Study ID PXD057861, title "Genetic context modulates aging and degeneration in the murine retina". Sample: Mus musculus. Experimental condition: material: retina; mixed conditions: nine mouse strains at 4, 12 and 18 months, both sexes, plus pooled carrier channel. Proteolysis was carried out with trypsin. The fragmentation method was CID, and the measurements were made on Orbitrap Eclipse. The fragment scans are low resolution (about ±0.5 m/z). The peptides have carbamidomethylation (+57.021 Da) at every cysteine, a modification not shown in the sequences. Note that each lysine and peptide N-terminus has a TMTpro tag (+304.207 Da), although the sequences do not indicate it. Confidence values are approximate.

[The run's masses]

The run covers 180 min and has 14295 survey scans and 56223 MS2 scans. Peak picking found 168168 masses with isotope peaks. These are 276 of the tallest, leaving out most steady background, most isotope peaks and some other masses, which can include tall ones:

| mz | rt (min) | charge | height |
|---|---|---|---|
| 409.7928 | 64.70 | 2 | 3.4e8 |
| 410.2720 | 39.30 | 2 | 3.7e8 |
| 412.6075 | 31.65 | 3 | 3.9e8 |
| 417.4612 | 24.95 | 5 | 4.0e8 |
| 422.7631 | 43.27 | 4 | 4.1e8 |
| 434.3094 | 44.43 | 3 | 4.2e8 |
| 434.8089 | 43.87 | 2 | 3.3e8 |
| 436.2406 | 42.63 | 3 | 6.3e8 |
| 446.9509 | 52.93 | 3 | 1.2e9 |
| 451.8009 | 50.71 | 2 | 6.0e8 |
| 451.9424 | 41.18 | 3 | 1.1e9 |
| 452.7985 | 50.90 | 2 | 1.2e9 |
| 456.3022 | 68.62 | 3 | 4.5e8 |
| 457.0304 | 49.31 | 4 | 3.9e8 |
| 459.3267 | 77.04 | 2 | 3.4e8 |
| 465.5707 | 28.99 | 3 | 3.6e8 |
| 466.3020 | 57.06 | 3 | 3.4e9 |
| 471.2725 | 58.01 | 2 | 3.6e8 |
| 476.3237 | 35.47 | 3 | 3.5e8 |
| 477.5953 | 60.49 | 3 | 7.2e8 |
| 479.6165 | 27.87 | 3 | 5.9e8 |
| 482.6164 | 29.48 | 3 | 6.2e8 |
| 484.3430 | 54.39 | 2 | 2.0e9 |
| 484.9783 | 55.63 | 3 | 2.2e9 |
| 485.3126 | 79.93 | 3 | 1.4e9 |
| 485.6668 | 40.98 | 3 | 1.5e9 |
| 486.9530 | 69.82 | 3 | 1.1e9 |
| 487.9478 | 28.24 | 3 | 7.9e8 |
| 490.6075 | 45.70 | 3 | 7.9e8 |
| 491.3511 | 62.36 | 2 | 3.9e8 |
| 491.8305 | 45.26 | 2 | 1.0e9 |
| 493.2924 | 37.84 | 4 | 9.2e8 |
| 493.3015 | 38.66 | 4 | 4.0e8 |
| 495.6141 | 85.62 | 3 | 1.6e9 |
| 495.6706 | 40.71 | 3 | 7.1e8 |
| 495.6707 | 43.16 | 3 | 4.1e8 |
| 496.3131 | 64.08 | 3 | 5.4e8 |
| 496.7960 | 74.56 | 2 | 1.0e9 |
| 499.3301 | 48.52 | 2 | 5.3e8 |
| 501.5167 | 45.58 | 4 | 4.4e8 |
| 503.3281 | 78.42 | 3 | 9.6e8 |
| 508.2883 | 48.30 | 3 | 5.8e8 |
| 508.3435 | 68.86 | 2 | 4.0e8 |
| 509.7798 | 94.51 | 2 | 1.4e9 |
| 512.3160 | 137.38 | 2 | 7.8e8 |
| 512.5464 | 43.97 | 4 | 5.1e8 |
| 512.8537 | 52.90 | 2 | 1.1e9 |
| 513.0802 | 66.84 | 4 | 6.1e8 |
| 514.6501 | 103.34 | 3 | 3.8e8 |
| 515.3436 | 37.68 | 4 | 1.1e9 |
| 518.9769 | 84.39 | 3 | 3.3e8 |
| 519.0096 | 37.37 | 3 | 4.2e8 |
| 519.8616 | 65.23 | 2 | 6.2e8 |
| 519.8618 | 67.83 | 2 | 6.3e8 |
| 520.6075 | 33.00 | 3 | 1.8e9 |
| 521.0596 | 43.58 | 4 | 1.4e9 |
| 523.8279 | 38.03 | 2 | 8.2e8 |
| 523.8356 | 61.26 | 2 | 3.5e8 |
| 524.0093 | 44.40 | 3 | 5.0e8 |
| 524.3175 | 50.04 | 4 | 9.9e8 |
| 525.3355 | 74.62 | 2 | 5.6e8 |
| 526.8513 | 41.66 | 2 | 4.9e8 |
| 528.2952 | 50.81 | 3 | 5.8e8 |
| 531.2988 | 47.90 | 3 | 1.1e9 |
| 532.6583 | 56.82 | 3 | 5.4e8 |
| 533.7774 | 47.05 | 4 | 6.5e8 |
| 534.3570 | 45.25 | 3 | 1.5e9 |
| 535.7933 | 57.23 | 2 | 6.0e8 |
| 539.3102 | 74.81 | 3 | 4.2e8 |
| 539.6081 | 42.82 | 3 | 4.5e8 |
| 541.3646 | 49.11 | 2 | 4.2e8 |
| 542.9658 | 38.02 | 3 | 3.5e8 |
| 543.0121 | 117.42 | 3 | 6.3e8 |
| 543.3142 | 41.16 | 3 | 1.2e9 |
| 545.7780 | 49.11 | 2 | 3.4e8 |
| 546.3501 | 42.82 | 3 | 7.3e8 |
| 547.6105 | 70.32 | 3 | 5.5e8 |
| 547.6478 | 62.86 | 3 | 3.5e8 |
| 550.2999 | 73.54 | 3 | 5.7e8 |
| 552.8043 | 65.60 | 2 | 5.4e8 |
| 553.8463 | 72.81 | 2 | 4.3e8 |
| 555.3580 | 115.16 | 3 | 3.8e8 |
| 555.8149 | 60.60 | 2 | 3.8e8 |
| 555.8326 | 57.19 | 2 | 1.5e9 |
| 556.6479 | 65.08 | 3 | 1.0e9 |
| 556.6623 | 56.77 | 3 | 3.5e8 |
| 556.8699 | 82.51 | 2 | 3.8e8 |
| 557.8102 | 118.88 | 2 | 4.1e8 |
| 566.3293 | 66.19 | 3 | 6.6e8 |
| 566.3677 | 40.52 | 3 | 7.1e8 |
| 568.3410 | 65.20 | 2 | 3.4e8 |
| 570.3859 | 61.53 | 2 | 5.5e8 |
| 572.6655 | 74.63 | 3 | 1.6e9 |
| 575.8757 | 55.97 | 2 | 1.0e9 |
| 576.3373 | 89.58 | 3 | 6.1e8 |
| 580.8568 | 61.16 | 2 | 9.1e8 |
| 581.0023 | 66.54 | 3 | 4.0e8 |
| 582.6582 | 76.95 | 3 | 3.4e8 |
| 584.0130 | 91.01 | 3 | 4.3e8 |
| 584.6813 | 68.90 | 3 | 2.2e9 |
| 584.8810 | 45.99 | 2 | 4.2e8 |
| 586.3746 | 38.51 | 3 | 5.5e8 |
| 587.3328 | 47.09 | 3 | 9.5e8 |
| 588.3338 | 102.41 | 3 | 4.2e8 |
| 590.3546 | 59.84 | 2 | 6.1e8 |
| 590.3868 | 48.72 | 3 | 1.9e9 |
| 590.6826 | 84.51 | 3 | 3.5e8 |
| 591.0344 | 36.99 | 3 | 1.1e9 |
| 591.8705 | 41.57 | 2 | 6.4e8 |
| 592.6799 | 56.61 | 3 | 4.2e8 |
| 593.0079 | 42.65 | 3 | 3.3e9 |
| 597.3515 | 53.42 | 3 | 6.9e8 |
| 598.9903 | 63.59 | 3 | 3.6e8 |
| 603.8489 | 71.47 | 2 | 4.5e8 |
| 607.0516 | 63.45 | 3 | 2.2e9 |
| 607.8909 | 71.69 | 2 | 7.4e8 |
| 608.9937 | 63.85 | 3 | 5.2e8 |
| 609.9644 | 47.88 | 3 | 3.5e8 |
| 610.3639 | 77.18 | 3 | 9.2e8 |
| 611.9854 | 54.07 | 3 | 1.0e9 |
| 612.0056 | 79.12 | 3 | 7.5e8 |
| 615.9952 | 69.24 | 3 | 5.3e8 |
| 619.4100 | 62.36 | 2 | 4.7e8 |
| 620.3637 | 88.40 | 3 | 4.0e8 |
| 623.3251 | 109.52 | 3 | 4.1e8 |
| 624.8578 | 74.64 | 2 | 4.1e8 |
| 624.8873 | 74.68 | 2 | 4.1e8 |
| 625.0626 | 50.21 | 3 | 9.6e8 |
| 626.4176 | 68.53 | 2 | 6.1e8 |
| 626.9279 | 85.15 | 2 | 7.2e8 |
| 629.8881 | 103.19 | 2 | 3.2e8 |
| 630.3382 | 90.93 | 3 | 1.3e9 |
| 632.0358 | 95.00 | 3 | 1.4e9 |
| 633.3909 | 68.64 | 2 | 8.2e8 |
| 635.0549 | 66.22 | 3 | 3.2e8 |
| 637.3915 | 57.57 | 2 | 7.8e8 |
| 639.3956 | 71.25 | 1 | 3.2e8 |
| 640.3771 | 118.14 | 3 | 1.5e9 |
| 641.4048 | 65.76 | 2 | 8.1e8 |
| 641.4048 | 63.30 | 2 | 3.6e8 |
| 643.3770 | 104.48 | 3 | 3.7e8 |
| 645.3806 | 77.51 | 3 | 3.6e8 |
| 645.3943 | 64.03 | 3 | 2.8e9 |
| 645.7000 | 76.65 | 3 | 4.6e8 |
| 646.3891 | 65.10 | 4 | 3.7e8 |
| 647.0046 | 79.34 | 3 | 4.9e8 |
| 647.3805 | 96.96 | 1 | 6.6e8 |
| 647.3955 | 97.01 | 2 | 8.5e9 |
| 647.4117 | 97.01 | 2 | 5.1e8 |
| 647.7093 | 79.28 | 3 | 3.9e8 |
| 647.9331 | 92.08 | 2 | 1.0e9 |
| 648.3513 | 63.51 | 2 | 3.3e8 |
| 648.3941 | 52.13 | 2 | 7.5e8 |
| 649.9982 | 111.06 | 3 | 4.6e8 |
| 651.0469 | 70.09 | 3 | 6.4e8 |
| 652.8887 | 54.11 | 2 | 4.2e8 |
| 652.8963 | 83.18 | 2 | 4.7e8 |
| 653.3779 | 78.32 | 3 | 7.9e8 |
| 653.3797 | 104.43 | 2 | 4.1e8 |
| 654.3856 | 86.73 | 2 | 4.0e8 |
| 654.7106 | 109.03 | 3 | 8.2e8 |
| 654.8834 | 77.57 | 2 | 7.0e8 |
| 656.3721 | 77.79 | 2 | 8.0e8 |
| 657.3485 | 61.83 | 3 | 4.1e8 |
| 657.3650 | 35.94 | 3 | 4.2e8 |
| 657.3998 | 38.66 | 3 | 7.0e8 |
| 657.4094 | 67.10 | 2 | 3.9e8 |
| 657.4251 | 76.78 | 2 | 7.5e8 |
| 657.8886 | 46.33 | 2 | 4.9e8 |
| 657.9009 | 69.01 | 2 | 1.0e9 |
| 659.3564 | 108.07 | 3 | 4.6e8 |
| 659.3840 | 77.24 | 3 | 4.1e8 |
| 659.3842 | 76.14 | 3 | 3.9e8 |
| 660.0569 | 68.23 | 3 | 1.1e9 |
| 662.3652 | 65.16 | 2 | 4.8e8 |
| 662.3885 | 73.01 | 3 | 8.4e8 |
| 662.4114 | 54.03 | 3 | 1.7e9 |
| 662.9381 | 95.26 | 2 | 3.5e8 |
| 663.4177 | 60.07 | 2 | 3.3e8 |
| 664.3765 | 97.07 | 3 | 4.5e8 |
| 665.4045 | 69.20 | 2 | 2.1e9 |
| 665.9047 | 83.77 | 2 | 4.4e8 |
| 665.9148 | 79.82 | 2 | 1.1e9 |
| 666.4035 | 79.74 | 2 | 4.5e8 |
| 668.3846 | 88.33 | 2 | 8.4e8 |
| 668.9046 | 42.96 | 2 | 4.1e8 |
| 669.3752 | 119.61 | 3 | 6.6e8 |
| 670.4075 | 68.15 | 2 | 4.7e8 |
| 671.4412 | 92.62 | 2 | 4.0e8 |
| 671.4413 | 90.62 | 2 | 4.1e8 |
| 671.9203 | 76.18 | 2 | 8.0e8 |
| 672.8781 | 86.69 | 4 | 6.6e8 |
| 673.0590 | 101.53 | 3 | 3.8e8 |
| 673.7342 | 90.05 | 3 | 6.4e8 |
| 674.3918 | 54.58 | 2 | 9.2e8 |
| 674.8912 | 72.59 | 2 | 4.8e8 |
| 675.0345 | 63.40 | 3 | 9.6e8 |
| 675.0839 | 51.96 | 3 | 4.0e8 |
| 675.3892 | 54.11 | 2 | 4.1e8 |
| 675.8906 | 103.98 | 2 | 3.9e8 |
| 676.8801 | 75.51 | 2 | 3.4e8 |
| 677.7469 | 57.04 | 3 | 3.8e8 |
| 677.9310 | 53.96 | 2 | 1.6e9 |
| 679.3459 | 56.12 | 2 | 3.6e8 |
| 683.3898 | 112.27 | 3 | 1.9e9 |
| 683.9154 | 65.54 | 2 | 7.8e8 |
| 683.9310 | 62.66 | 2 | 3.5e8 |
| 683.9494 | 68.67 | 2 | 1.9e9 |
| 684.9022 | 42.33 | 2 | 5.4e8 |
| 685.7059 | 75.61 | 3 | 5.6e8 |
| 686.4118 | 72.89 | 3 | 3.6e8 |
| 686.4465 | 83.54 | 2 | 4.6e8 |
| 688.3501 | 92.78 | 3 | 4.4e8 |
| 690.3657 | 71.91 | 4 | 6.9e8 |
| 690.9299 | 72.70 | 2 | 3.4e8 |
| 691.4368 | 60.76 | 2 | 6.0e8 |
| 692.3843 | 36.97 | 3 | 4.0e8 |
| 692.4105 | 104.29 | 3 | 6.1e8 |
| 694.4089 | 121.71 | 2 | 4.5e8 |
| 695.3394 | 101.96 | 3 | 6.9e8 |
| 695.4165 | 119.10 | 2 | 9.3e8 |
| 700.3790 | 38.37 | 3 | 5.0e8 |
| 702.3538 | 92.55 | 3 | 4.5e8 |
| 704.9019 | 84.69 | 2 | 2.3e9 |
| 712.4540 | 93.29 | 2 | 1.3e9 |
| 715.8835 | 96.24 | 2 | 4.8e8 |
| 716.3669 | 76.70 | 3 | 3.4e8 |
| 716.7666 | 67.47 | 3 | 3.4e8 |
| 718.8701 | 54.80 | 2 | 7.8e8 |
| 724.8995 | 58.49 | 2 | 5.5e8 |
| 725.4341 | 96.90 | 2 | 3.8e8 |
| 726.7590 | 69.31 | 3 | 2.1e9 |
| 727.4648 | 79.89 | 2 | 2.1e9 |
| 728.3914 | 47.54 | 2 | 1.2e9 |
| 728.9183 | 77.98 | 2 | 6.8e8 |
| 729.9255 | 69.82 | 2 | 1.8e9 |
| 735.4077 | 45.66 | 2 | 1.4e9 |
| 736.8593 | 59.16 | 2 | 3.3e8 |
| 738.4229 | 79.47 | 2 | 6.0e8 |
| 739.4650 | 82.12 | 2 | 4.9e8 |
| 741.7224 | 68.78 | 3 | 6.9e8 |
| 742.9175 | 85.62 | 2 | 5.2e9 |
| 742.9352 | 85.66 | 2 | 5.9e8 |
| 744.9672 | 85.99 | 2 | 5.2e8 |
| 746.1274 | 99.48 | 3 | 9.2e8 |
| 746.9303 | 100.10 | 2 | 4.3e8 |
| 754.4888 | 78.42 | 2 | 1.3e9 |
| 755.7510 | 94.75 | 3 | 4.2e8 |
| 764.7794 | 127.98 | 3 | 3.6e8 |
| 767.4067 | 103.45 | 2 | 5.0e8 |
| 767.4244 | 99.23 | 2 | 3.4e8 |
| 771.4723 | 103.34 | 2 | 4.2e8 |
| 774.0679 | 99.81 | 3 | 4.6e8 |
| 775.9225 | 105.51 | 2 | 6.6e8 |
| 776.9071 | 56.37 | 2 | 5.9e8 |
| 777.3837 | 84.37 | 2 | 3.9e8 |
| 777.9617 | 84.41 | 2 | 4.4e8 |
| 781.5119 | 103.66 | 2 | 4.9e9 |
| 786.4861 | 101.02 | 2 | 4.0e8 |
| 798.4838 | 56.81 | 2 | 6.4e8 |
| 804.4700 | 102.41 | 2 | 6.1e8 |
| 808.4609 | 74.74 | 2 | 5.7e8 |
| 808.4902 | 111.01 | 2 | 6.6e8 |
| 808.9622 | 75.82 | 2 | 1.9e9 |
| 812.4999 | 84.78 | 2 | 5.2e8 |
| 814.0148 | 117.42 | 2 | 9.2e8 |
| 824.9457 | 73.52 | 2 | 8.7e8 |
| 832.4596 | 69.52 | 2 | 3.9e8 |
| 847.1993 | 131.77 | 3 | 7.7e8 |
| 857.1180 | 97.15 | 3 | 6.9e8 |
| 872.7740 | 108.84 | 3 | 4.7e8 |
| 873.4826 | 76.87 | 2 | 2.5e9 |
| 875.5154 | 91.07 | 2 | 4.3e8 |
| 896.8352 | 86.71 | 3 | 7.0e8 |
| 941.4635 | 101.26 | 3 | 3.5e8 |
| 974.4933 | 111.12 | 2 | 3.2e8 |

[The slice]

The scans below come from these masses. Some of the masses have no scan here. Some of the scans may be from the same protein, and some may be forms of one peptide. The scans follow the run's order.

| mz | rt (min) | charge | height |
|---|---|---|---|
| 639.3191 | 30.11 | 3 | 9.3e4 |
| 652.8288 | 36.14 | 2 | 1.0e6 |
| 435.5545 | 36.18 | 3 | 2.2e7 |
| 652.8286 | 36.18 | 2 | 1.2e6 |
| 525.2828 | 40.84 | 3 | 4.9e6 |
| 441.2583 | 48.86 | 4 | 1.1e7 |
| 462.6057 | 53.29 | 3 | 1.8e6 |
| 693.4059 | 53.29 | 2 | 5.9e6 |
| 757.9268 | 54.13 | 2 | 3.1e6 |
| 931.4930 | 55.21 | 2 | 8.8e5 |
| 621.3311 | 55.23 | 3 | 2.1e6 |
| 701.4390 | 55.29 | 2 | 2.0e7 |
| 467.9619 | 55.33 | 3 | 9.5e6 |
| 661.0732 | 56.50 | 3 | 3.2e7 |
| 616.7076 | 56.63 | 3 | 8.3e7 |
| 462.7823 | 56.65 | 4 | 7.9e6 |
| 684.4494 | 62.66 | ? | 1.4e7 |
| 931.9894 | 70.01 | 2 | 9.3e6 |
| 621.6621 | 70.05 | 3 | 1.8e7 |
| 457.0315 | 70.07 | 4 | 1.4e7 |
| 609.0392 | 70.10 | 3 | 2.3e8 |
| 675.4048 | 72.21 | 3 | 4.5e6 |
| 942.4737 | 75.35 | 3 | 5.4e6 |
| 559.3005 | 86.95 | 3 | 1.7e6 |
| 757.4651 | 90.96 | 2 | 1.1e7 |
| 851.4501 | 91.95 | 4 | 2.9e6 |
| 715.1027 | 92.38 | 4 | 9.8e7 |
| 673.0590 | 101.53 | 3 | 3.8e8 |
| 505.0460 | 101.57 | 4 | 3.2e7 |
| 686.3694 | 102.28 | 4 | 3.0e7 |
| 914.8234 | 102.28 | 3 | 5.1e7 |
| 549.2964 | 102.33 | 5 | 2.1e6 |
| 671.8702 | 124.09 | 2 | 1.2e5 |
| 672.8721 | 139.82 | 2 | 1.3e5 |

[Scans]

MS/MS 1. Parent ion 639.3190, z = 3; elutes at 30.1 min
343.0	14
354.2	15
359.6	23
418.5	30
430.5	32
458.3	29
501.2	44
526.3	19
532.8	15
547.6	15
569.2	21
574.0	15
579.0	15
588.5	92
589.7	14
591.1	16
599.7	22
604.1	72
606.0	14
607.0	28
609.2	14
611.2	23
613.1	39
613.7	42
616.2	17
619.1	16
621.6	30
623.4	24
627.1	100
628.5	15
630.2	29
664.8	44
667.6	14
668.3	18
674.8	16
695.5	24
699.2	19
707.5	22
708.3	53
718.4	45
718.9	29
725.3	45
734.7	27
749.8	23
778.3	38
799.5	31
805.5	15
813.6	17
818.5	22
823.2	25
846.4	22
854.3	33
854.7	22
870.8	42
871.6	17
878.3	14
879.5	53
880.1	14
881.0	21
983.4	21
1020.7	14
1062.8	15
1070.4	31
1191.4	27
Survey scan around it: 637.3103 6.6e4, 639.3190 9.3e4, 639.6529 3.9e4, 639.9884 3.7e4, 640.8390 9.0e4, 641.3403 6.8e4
Ion assignments: y4 = 430.5; y5 = 501.2; y6 = 588.5; y6+i = 589.7; y11^2 = 599.7; b9^2 or y12^2 = 664.8; b10^2 = 708.3; b4 = 718.4; y7 = 725.3; y14^2 = 749.8; a5 = 818.5; b13^2 = 823.2; b5 = 846.4; y8 = 854.3; y9 = 983.4; y10 = 1070.4; b8 = 1191.4
Ranking:
  LNGEQSEEHSASAPR | 0.99
Source protein: Pogo transposable element with ZNF domain (Pogz, Q8BZH4)

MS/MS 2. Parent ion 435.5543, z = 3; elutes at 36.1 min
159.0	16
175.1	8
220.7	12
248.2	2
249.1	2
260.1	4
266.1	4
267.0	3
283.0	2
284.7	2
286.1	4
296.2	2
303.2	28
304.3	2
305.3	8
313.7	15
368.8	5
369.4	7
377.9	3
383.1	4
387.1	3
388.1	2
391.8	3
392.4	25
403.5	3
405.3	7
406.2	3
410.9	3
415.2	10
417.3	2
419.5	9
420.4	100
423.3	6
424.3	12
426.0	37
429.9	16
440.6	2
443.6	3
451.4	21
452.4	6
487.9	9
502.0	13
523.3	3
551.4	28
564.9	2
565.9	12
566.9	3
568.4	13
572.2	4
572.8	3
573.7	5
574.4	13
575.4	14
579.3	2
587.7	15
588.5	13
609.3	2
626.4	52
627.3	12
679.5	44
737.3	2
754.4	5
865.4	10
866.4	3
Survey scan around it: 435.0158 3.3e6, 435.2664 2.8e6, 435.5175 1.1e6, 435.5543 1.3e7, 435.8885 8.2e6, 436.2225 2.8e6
Ion assignments: imm W = 159.0; y1 = 175.1; y3^2 = 220.7; y2 = 303.2; y4^2 = 313.7; y5^2 = 377.9; a1 = 392.4; b1 = 420.4; y3-17 = 423.3; b4-18^2 = 424.3; p-18^3 = 429.9; y6^2 = 443.6; b5^2 = 502.0; a2 = 523.3; b2 = 551.4; b6^2 = 565.9; y4 = 626.4; y4+i = 627.3; b3 = 679.5; y5 = 754.4; b4 = 865.4; b4+i = 866.4
Ranking:
  DMQWHQR | 0.99
Source protein: Beta-crystallin B2 (Crybb2, P62696)

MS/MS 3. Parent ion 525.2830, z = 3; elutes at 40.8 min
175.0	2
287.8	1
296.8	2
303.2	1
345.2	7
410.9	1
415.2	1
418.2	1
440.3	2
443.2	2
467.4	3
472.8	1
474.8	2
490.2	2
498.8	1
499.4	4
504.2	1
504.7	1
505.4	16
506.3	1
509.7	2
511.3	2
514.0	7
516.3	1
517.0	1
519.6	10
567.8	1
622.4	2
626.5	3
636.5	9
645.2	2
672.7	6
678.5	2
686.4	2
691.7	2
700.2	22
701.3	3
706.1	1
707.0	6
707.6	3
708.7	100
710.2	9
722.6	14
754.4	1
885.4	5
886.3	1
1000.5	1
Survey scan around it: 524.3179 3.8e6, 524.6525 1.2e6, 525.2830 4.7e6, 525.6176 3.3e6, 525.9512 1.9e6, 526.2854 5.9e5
Compared with scan 2, the neutral mass is about 269.19 Da heavier. Shared peaks include that scan's y4. Shifted by that mass, divided by the ion's charge: scan 2's b5^2 to 636.5 (b7^2 here), b6^2 to 700.2 (b8^2 here).
Ion assignments: b3^2 = 345.2; y3 = 440.3; b8^3 = 467.4; b5^2 = 474.8; p-18^3 = 519.6; y4 = 626.5; b7^2 = 636.5; b8^2 = 700.2; y6 = 885.4; y6+i = 886.3
Ranking:
  IRDMQWHQR | 0.99
Source protein: Beta-crystallin B2 (Crybb2, P62696)

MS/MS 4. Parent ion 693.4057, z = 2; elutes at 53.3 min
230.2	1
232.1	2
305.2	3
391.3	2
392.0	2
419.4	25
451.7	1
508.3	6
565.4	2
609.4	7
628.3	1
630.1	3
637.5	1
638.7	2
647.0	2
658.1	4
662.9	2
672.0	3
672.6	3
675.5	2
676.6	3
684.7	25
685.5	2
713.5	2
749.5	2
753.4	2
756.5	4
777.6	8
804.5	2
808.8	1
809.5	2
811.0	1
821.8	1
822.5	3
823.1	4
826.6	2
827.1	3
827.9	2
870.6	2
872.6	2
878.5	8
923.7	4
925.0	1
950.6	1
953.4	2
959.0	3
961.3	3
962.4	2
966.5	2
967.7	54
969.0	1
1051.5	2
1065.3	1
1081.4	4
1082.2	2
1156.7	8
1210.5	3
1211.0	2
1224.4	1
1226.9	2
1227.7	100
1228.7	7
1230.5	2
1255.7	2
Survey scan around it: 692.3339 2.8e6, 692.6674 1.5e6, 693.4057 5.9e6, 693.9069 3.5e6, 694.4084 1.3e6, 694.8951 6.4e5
Ion assignments: b1 = 419.4; y2 = 508.3; y3 = 609.4; p-18^2 = 684.7; y4 = 756.5; b4 = 777.6; y5 = 870.6; b5 = 878.5; y6 = 967.7
Ranking:
  NPNFTGK | 0.99
Source protein: Beta-crystallin B2 (Crybb2, P62696)

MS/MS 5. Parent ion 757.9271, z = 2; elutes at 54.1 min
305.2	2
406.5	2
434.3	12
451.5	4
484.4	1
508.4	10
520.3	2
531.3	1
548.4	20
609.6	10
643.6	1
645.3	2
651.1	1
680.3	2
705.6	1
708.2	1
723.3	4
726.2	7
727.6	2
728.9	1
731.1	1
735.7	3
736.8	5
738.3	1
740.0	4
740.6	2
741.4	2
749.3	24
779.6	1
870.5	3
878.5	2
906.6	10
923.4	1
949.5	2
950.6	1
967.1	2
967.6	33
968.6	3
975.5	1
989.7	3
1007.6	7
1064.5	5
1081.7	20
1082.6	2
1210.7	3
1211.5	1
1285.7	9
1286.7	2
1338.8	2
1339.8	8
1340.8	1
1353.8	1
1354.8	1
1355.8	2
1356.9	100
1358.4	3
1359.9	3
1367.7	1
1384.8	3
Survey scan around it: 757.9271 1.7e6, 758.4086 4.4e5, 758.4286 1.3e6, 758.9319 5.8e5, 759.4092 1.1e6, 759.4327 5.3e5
Compared with scan 4, the neutral mass is about 129.04 Da heavier. The peaks in common include that scan's y2, y3, y5 and y6. Moved by the same mass: that scan's b1 to 548.4 (b2 here), b4 to 906.6 (b5 here), b5 to 1007.6 (b6 here).
Ion assignments: a1 = 406.5; b1 = 434.3; y1 = 451.5; y2 = 508.4; a2 = 520.3; b2 = 548.4; y3 = 609.6; p-18^2 = 749.3; y5 = 870.5; b5 = 906.6; y6 = 967.6; y6+i = 968.6; b6-18 = 989.7; b6 = 1007.6; y7 = 1081.7; y7+i = 1082.6
Ranking:
  ENPNFTGK | 0.99
Source protein: Beta-crystallin B2 (Crybb2, P62696)

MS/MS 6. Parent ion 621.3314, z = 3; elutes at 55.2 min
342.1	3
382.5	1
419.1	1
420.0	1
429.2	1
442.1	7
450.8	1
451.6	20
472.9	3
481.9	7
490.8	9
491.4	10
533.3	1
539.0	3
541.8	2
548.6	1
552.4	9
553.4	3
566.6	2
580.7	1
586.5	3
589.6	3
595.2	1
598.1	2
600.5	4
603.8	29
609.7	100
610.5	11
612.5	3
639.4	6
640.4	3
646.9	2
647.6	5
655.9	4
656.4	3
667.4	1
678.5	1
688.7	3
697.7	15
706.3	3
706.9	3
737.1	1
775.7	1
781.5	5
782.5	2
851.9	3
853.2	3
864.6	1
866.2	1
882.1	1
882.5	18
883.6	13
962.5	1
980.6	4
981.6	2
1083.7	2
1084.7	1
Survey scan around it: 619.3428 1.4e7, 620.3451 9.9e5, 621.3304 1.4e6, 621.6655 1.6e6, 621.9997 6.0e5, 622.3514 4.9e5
Ion assignments: y1 = 451.6; b7-18^2 = 539.0; y2 = 552.4; y2+i = 553.4; b8-18^2 or b8-17^2 = 603.8; b8^2 = 612.5; b9-18^2 = 646.9; b9^2 = 655.9; b10-18^2 = 697.7; b10^2 = 706.3; b4 = 781.5; b4+i = 782.5; b5 = 882.5; y6 = 980.6; y6+i = 981.6
Ranking:
  NFTNTPDESTK | 0.99
Source protein: Protein IMPACT (Impact, O55091)

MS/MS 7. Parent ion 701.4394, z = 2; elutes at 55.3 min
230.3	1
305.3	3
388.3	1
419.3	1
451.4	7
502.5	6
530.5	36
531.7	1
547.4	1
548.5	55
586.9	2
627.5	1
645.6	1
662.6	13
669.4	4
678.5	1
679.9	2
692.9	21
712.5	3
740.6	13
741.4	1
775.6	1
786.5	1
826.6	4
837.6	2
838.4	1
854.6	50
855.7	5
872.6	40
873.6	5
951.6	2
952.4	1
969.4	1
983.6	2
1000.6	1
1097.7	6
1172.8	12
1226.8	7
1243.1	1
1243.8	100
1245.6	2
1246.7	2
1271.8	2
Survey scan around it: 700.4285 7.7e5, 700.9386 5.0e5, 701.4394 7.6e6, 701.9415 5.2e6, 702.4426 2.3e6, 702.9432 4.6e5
Ion assignments: y1 = 451.4; a2 = 502.5; b2 or y2-18 = 530.5; y2 = 548.5; y3 = 662.6; a4 = 712.5; b4 = 740.6; b4+i = 741.4; a5 = 826.6; b5 = 854.6; y5 = 872.6; y5+i = 873.6
Ranking:
  PQPLNPK | 0.99
Source protein: Beta-crystallin B2 (Crybb2, P62696)

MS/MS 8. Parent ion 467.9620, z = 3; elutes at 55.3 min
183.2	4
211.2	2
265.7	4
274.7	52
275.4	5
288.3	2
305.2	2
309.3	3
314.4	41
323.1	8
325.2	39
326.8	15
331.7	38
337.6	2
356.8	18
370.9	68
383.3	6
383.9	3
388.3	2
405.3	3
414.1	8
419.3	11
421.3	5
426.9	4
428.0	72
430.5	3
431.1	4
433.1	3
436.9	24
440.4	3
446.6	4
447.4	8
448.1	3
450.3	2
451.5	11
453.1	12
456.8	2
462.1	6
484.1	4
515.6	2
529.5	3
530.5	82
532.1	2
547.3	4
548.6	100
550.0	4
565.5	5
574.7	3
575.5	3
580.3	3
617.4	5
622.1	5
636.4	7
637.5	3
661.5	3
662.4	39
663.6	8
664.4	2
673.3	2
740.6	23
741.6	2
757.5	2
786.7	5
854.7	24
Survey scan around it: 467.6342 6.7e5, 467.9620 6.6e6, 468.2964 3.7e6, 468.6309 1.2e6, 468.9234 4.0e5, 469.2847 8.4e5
Same neutral mass as scan 7, in a different charge state and at about the same time. The peaks in common include scan 7's b4, b5, y1, y2 and y3.
Ion assignments: b3^2 = 314.4; b4^2 = 370.9; b5^2 = 428.0; y5^2 = 436.9; y1 = 451.5; b2 or y2-18 = 530.5; y2 = 548.6; y3 = 662.4; y3+i = 663.6; b4 = 740.6; b4+i = 741.6; b5 = 854.7
Ranking:
  PQPLNPK | 0.98
Source protein: Beta-crystallin B2 (Crybb2, P62696)

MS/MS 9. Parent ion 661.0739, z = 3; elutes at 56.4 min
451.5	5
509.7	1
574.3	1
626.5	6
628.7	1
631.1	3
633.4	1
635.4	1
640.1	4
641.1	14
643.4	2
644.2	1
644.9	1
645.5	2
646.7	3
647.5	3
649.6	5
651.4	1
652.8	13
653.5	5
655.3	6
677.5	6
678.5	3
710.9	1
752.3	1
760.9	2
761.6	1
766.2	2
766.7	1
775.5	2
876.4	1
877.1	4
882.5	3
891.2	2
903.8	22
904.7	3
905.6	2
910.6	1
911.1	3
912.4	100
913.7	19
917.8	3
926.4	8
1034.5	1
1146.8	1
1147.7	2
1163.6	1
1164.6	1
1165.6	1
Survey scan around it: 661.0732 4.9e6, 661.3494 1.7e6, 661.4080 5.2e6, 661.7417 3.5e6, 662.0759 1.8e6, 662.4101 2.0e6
Ion assignments: y1 = 451.5; a3 = 649.6; y9^2 or b9-17^2 = 652.8; p-18^3 = 655.3; b3 = 677.5; b3+i = 678.5; y5-18 = 912.4; y5-17 = 913.7
Ranking:
  RTDSLSSLRPIK | 0.99
Source protein: Beta-crystallin B2 (Crybb2, P62696)

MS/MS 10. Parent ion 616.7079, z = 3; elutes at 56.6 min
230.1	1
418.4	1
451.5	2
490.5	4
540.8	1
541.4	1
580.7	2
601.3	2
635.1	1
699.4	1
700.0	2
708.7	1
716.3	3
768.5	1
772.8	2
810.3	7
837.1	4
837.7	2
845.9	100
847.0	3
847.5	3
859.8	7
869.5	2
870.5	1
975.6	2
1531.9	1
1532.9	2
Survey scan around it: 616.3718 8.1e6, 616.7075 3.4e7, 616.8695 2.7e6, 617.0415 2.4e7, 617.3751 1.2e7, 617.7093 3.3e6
Ion assignments: b1 = 418.4; y1 = 451.5; b3^2 = 490.5; y2 = 580.7; y7^2 = 716.3; y4 = 768.5; y5 = 869.5
Ranking:
  LKETGMEK | 0.85
Source protein: Beta-crystallin B2 (Crybb2, P62696)

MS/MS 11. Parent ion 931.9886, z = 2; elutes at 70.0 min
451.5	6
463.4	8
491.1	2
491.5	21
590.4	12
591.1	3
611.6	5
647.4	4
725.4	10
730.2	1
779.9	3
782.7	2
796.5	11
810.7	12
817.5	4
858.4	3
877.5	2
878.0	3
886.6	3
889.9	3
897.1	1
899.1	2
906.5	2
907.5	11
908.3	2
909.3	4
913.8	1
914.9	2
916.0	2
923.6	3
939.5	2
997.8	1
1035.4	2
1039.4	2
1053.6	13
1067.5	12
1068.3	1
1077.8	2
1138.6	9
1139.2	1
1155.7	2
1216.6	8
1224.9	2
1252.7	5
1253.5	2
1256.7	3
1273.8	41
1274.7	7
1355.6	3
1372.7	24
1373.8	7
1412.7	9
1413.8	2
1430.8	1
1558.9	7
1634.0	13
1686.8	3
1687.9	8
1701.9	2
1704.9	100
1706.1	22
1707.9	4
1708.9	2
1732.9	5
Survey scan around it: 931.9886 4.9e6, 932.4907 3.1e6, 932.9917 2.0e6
Ion assignments: y1 = 451.5; a1 = 463.4; b1 = 491.5; b2 = 590.4; y2 = 611.6; b3 = 647.4; y3 = 725.4; a4 = 782.7; y4 = 796.5; b4 = 810.7; y5-17 = 907.5; y5-17+i = 908.3; b5 = 939.5; y6 = 1053.6; b6 = 1067.5; b7 = 1138.6; y7 = 1216.6; b8 = 1252.7; y8-17 = 1256.7; y8 = 1273.8; y8+i = 1274.7; y9-17 = 1355.6; y9 = 1372.7; y9+i = 1373.8; b9 = 1412.7; b9+i = 1413.8
Ranking:
  WVGYEQANCK | 0.99
Source protein: Beta-crystallin B2 (Crybb2, P62696)

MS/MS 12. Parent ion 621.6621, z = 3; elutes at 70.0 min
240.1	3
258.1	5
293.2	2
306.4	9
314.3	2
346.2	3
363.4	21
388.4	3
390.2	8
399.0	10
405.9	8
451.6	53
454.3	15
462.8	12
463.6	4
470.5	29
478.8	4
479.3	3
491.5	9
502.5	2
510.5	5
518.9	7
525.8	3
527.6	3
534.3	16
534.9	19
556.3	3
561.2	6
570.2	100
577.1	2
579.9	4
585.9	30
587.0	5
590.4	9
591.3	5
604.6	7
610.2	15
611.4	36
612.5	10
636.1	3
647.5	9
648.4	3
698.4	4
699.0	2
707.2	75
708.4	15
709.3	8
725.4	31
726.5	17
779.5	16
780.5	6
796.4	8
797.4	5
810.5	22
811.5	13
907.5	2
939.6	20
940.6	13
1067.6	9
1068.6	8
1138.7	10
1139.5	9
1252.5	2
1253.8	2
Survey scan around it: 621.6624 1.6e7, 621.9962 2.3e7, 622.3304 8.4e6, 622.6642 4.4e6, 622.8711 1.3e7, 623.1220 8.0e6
The same neutral mass as scan 11, in a different charge state and at about the same time. Shared peaks include that scan's b4, b5, b6, b7, y1, y2, y3 and y4.
Ion assignments: y2^2 = 306.4; y3^2 = 363.4; y4^2 = 399.0; y1 = 451.6; y5^2 = 462.8; b5^2 = 470.5; b1 = 491.5; b6^2 = 534.3; b7^2 = 570.2; b2 = 590.4; y2 = 611.4; y2+i = 612.5; b3 = 647.5; b3+i = 648.4; b9^2 = 707.2; y3 = 725.4; y3+i = 726.5; y4-17 = 779.5; y4-17+i = 780.5; y4 = 796.4; y4+i = 797.4; b4 = 810.5; b4+i = 811.5; y5-17 = 907.5; b5 = 939.6; b5+i = 940.6; b6 = 1067.6; b6+i = 1068.6; b7 = 1138.7; b7+i = 1139.5
Ranking:
  WVGYEQANCK | 0.99
Source protein: Beta-crystallin B2 (Crybb2, P62696)

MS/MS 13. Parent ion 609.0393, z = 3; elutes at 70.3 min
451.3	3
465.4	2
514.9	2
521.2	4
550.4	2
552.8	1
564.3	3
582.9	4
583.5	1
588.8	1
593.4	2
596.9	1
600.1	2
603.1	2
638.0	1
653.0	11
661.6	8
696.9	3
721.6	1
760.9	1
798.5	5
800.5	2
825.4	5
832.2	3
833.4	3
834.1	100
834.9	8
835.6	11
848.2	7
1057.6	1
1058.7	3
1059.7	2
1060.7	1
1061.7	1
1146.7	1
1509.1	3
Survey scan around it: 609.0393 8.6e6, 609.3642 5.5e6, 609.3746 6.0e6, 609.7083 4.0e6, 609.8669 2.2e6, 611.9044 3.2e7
Ion assignments: y1 = 451.3; b2 = 521.2; y2 = 564.3; b8^2 = 582.9; y9^2 = 653.0; y3 = 661.6
Ranking:
  TDSLSSLRPIK | 0.99
Source protein: Beta-crystallin B2 (Crybb2, P62696)

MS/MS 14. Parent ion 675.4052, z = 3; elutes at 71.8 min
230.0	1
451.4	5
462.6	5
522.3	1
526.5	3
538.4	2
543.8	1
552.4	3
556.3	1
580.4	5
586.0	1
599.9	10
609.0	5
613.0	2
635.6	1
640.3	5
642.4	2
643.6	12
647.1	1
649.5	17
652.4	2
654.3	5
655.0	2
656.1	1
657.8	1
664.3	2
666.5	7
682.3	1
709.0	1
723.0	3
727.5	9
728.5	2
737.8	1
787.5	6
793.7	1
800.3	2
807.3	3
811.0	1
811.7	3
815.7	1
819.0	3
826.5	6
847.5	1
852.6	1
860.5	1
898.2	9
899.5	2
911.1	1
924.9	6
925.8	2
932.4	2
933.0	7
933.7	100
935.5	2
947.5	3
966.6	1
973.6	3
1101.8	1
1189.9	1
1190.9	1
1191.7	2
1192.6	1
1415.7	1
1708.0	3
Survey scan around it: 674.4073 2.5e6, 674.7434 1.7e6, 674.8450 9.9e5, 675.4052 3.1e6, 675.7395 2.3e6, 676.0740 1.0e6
Ion assignments: y1 = 451.4; b3^2 = 462.6; b4^2 = 526.5; y2 = 580.4; b5^2 = 599.9; b6^2 = 649.5; b7^2 = 723.0; y3 = 727.5; y3+i = 728.5; b8^2 = 787.5; y4 = 826.5; y5 = 973.6
Ranking:
  KGEQFVFEK | 0.99
Source protein: Beta-crystallin B2 (Crybb2, P62696)

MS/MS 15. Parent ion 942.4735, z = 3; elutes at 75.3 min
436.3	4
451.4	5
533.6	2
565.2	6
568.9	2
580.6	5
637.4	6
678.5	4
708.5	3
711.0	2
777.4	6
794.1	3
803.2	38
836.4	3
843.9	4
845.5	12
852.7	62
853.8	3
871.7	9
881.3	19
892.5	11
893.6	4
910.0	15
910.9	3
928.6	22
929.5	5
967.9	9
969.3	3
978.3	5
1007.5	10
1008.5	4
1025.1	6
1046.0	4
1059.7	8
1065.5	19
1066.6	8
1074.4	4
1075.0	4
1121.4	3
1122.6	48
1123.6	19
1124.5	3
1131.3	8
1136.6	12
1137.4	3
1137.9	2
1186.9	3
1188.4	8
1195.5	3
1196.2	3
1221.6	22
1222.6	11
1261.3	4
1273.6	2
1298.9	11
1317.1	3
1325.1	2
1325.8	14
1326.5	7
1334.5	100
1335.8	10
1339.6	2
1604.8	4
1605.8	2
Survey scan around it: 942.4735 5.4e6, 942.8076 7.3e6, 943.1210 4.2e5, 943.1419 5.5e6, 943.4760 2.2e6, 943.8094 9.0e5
Ion assignments: b1 = 436.3; y1 = 451.4; b2 = 565.2; y8^2 = 637.4; b3 = 678.5; y3 = 708.5; y11^2 = 803.2; b12-18^2 = 836.4; b12^2 = 845.5; y12^2 = 852.7; y4 or b13-18^2 = 871.7; b13^2 = 881.3; b5 = 892.5; b5+i = 893.6; y13^2 = 910.0; y5 = 928.6; y5+i = 929.5; y14^2 = 967.9; b6 = 1007.5; b6+i = 1008.5; y15^2 = 1025.1; b16^2 = 1059.7; y6 = 1065.5; y6+i = 1066.6; b7 = 1122.6; y17^2 = 1131.3; y7 = 1136.6; y7+i = 1137.4; b18^2 = 1188.4; y18^2 = 1195.5; b8 = 1221.6; b8+i = 1222.6; y8 = 1273.6; y11 = 1604.8; y11+i = 1605.8
Ranking:
  MEIVDDDVPSFHAHGYQEK | 0.99
Source protein: Beta-crystallin B2 (Crybb2, P62696)

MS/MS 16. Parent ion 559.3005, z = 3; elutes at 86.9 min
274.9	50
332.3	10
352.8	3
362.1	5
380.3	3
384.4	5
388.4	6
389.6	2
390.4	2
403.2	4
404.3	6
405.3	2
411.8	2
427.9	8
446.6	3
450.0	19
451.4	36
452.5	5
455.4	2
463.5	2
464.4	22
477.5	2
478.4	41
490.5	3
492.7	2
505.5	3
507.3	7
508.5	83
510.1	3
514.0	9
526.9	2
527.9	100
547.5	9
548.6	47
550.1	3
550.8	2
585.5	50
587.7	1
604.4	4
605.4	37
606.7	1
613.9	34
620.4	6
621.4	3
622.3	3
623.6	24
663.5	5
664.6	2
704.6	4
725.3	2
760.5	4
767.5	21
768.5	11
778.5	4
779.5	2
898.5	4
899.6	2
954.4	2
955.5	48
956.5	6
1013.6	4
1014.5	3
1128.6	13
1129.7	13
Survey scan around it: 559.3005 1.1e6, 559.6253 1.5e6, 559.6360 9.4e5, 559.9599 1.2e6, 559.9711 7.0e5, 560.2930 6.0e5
Ion assignments: y2^2 = 274.9; y3^2 = 332.3; b4^2 = 384.4; b1 = 404.3; b1+i = 405.3; b5^2 = 450.0; y1 = 451.4; y1+i = 452.5; y5^2 = 455.4; b2 = 505.5; b6^2 = 507.3; y2 = 548.6; b8-18^2 = 604.4; b3 = 620.4; b3+i = 621.4; y3 = 663.5; y3+i = 664.6; y4-18 = 760.5; b4 = 767.5; b4+i = 768.5; y4 = 778.5; y4+i = 779.5; b5 = 898.5; b5+i = 899.6; b6 = 1013.6; b6+i = 1014.5; b7 = 1128.6
Ranking:
  VTDFMDDPK | 0.99
Source protein: Protein IMPACT (Impact, O55091)

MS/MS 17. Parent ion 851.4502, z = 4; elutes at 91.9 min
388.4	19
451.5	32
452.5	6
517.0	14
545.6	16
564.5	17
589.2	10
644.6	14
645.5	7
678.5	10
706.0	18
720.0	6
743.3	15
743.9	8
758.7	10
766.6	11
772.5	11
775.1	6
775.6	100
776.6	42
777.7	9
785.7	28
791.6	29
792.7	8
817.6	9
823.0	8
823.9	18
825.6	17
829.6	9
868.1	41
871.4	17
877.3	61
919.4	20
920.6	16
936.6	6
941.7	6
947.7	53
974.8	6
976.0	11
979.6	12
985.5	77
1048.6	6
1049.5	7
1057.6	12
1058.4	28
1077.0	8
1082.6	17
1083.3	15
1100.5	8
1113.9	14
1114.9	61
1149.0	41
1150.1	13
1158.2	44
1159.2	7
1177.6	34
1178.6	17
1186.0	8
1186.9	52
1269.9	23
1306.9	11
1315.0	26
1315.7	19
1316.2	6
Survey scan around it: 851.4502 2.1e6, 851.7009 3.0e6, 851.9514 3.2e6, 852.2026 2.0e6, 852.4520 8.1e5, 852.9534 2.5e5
Ion assignments: y4^2 = 388.4; y1 = 451.5; y1+i = 452.5; y6^2 = 517.0; y7^2 = 545.6; y2 = 564.5; b3 = 644.6; y3 = 678.5; b9^2 = 720.0; b17^3 = 772.5; y4 = 775.6; y4+i = 776.6; b4 = 791.6; b4+i = 792.7; y14^2 = 919.4; b15^2 = 1057.6; y17^2 or b16^2 = 1113.9; y20^2 = 1306.9; b20^2 = 1315.0
Ranking:
  IIIFEQENFQGHSHELSGPCPNLK | 0.99
Source protein: Beta-crystallin B2 (Crybb2, P62696)

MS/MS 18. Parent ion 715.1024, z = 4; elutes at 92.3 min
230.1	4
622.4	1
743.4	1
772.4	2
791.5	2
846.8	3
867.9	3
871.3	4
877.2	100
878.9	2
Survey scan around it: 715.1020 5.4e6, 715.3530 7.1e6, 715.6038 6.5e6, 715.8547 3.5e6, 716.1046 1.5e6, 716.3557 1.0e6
Ion assignments: y2 = 230.1; b4 = 791.5; b20^3 = 877.2
Ranking:
  IIIFEQENFQGHSHELSGPCPN | 0.60
Source protein: Beta-crystallin B2 (Crybb2, P62696), if the peptide is right

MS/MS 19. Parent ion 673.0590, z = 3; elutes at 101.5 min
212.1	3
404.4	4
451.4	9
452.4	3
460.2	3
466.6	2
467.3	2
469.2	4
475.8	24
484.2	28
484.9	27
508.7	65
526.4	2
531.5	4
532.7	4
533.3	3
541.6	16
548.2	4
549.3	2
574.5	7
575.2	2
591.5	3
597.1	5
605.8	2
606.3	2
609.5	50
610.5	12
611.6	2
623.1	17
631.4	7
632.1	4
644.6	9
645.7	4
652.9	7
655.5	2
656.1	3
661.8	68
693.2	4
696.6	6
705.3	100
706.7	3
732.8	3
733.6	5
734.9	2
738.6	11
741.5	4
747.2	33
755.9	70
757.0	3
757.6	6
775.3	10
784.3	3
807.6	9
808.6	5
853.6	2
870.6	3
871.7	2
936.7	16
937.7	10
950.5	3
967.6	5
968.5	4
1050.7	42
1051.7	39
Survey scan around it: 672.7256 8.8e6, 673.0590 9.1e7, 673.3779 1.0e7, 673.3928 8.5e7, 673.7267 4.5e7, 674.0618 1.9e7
Compared with scan 5, this peptide measures about 502.32 Da heavier. Recurring here: scan 5's y1, y3, y5 and y6. Moved by the same mass: that scan's b1 to 936.7 (b5 here), b2 to 1050.7 (b6 here).
Ion assignments: y1 = 451.4; y1+i = 452.4; y6-17^2 or y6-18^2 = 475.8; y6^2 = 484.2; b2 = 531.5; y7^2 = 541.6; b7^2 = 574.5; y3-18 = 591.5; y3 = 609.5; y3+i = 610.5; b8^2 = 631.4; b3 = 644.6; b3+i = 645.7; b9^2 = 705.3; y4-18 = 738.6; b4 = 807.6; b4+i = 808.6; y5 = 870.6; y5+i = 871.7; b5 = 936.7; b5+i = 937.7; y6 = 967.6; b6 = 1050.7
Ranking:
  IILYENPNFTGK | 0.99
Source protein: Beta-crystallin B2 (Crybb2, P62696)

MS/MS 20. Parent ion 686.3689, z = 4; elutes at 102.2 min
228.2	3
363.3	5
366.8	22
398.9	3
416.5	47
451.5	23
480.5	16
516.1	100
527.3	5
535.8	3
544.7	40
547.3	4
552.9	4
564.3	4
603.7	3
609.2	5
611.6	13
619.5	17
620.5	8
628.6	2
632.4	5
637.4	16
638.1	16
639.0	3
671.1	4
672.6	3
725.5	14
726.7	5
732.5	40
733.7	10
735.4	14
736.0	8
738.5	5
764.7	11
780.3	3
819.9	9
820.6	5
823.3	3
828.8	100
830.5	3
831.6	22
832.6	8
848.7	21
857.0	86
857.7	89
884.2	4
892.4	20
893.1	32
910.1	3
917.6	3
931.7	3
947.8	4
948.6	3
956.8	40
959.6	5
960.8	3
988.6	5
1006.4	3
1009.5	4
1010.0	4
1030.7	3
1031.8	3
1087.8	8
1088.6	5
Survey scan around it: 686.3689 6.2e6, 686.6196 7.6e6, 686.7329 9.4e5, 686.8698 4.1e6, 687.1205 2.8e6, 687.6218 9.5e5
Compared with scan 12, this peptide measures about 879.48 Da heavier. Recurring here: scan 12's y1, y2, y3, y3^2 and y4^2. Shifted by that mass, divided by the ion's charge: scan 12's b5^2 to 910.1 (b15^2 here).
Ion assignments: y3^2 = 363.3; b5^2 = 366.8; y4^2 = 398.9; b6^2 = 416.5; y1 = 451.5; b7^2 = 480.5; b8^2 = 516.1; y2 = 611.6; b4 = 619.5; b4+i = 620.5; y8^2 = 637.4; y3 = 725.5; y3+i = 726.7; b5 = 732.5; b12^2 = 735.4; y11^2 = 828.8; b6 = 831.6; b6+i = 832.6; y12^2 = 857.0; y13^2 = 892.4; b15^2 = 910.1; a7 = 931.7; y14^2 = 956.8; b7 = 959.6; b7+i = 960.8; b8 = 1030.7; b9 = 1087.8; b9+i = 1088.6
Ranking:
  AGSVLVQAGPWVGYEQANCK | 0.99
Source protein: Beta-crystallin B2 (Crybb2, P62696)

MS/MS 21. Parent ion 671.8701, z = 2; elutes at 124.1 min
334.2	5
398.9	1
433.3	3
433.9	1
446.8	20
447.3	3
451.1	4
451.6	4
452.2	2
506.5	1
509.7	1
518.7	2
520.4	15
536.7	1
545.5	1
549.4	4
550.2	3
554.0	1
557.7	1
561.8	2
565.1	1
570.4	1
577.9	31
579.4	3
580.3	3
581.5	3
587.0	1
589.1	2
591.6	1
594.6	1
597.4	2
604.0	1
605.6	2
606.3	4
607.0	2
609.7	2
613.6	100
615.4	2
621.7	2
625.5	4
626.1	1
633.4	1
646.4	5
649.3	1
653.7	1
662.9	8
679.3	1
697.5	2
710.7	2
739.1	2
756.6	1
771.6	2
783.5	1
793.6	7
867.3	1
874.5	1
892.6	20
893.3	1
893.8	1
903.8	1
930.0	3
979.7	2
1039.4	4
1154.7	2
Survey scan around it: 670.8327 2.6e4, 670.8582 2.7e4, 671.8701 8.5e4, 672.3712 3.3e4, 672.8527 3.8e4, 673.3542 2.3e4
Ion assignments: y4-18 = 433.3; y4 = 451.1; b3 = 646.4; p-18^2 = 662.9; b4 = 793.6; b5 = 892.6; b6 = 1039.4
Ranking:
  NVQFVFDAV | 0.90
Source protein: Guanine nucleotide-binding protein G(i) subunit alpha-2 (Gnai2, P08752) (or a close relative)

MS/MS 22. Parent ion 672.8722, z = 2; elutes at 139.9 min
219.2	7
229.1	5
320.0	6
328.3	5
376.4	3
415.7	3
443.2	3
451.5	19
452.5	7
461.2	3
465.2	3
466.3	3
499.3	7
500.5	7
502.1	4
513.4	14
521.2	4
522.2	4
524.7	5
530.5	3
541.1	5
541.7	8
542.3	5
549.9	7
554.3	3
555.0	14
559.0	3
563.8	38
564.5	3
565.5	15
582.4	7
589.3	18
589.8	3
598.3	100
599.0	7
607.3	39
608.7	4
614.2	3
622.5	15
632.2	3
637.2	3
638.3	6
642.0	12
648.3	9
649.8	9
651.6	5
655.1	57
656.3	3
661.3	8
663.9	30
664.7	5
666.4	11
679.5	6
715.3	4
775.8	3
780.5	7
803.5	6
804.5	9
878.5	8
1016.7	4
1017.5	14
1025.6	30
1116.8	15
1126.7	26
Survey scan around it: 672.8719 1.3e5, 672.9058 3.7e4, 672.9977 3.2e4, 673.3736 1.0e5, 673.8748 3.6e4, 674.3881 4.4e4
Ion assignments: y2 = 219.2; b2 = 565.5; y5 = 582.4; y6-18 = 661.3; p-18^2 = 663.9; b3 = 666.4; y7 = 780.5; b5 = 878.5; b6 = 1025.6; b7 = 1126.7
Ranking:
  FLTPDFTSL | 0.99
Source protein: Dipeptidyl peptidase 3 (Dpp3, Q99KK7)

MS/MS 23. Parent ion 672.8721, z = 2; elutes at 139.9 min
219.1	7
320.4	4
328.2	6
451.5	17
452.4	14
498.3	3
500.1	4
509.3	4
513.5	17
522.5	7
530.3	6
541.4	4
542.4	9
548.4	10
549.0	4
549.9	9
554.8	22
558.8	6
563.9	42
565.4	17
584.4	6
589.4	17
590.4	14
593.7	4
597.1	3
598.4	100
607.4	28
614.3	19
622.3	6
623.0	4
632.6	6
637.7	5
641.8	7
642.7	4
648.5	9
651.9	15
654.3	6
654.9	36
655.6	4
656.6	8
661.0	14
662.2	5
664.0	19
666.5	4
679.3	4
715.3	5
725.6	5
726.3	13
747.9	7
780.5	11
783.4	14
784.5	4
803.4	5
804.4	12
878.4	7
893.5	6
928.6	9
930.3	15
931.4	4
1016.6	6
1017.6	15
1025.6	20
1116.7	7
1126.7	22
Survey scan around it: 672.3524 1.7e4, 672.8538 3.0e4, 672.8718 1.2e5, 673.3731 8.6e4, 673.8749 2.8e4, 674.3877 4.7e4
The same precursor as scan 22 and at about the same time. The peaks in common include that scan's b2, b3, b5, b6, b7, y2 and y7.
Ion assignments: y2 = 219.1; y3 = 320.4; b2 = 565.4; b3-18 = 648.5; p-18^2 = 664.0; b3 = 666.5; y6 = 679.3; y7 = 780.5; b5 = 878.4; y8 = 893.5; b6 = 1025.6; b7 = 1126.7
Ranking:
  FLTPDFTSL | 0.99
Source protein: Dipeptidyl peptidase 3 (Dpp3, Q99KK7)

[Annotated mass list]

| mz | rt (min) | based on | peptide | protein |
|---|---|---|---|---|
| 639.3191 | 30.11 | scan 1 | LNGEQSEEHSASAPR | Pogz |
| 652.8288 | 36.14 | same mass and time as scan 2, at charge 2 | DMQWHQR | Crybb2 |
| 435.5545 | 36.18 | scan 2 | DMQWHQR | Crybb2 |
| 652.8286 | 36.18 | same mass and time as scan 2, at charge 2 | DMQWHQR | Crybb2 |
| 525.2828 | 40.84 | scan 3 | IRDMQWHQR | Crybb2 |
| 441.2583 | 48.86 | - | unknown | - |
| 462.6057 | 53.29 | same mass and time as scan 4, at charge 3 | NPNFTGK | Crybb2 |
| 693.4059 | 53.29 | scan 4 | NPNFTGK | Crybb2 |
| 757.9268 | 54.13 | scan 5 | ENPNFTGK | Crybb2 |
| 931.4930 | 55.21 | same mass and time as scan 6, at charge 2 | NFTNTPDESTK | Impact |
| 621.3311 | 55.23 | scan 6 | NFTNTPDESTK | Impact |
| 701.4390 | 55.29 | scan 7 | PQPLNPK | Crybb2 |
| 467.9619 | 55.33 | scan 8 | PQPLNPK | Crybb2 |
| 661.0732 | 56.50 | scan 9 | RTDSLSSLRPIK | Crybb2 |
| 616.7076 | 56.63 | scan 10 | LKETGMEK | Crybb2 |
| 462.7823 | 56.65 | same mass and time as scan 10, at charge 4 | LKETGMEK | Crybb2 |
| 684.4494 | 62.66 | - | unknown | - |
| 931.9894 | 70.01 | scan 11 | WVGYEQANCK | Crybb2 |
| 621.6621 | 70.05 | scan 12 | WVGYEQANCK | Crybb2 |
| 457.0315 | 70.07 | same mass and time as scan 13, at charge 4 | TDSLSSLRPIK | Crybb2 |
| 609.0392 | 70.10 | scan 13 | TDSLSSLRPIK | Crybb2 |
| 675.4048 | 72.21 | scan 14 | KGEQFVFEK | Crybb2 |
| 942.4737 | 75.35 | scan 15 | MEIVDDDVPSFHAHGYQEK | Crybb2 |
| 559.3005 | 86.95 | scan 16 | VTDFMDDPK | Impact |
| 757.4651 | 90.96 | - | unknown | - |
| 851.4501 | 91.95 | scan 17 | IIIFEQENFQGHSHELSGPCPNLK | Crybb2 |
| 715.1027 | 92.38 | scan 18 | IIIFEQENFQGHSHELSGPCPN (uncertain) | Crybb2, if the peptide is right |
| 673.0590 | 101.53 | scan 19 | IILYENPNFTGK | Crybb2 |
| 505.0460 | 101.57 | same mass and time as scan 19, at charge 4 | IILYENPNFTGK | Crybb2 |
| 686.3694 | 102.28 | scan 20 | AGSVLVQAGPWVGYEQANCK | Crybb2 |
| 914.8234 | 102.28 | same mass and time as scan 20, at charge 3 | AGSVLVQAGPWVGYEQANCK | Crybb2 |
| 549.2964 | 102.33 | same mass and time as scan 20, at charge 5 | AGSVLVQAGPWVGYEQANCK | Crybb2 |
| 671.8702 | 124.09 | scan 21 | NVQFVFDAV | Gnai2 (or a close relative) |
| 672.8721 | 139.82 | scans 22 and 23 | FLTPDFTSL | Dpp3 |

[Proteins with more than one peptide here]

- Scans 2, 3, 4, 5, 7, 8, 9, 10, 11, 12, 13, 14, 15, 17, 19 and 20: 14 peptides of Beta-crystallin B2 (Crybb2, P62696). These scans cover residues 12-76, 90-101, 109-120, 122-140 and 190-198 of its 205 residues. Scan 18 may belong here too.
- Scans 6 and 16: 2 peptides of Protein IMPACT (Impact, O55091). These scans cover residues 41-49 and 292-302 of its 318 residues.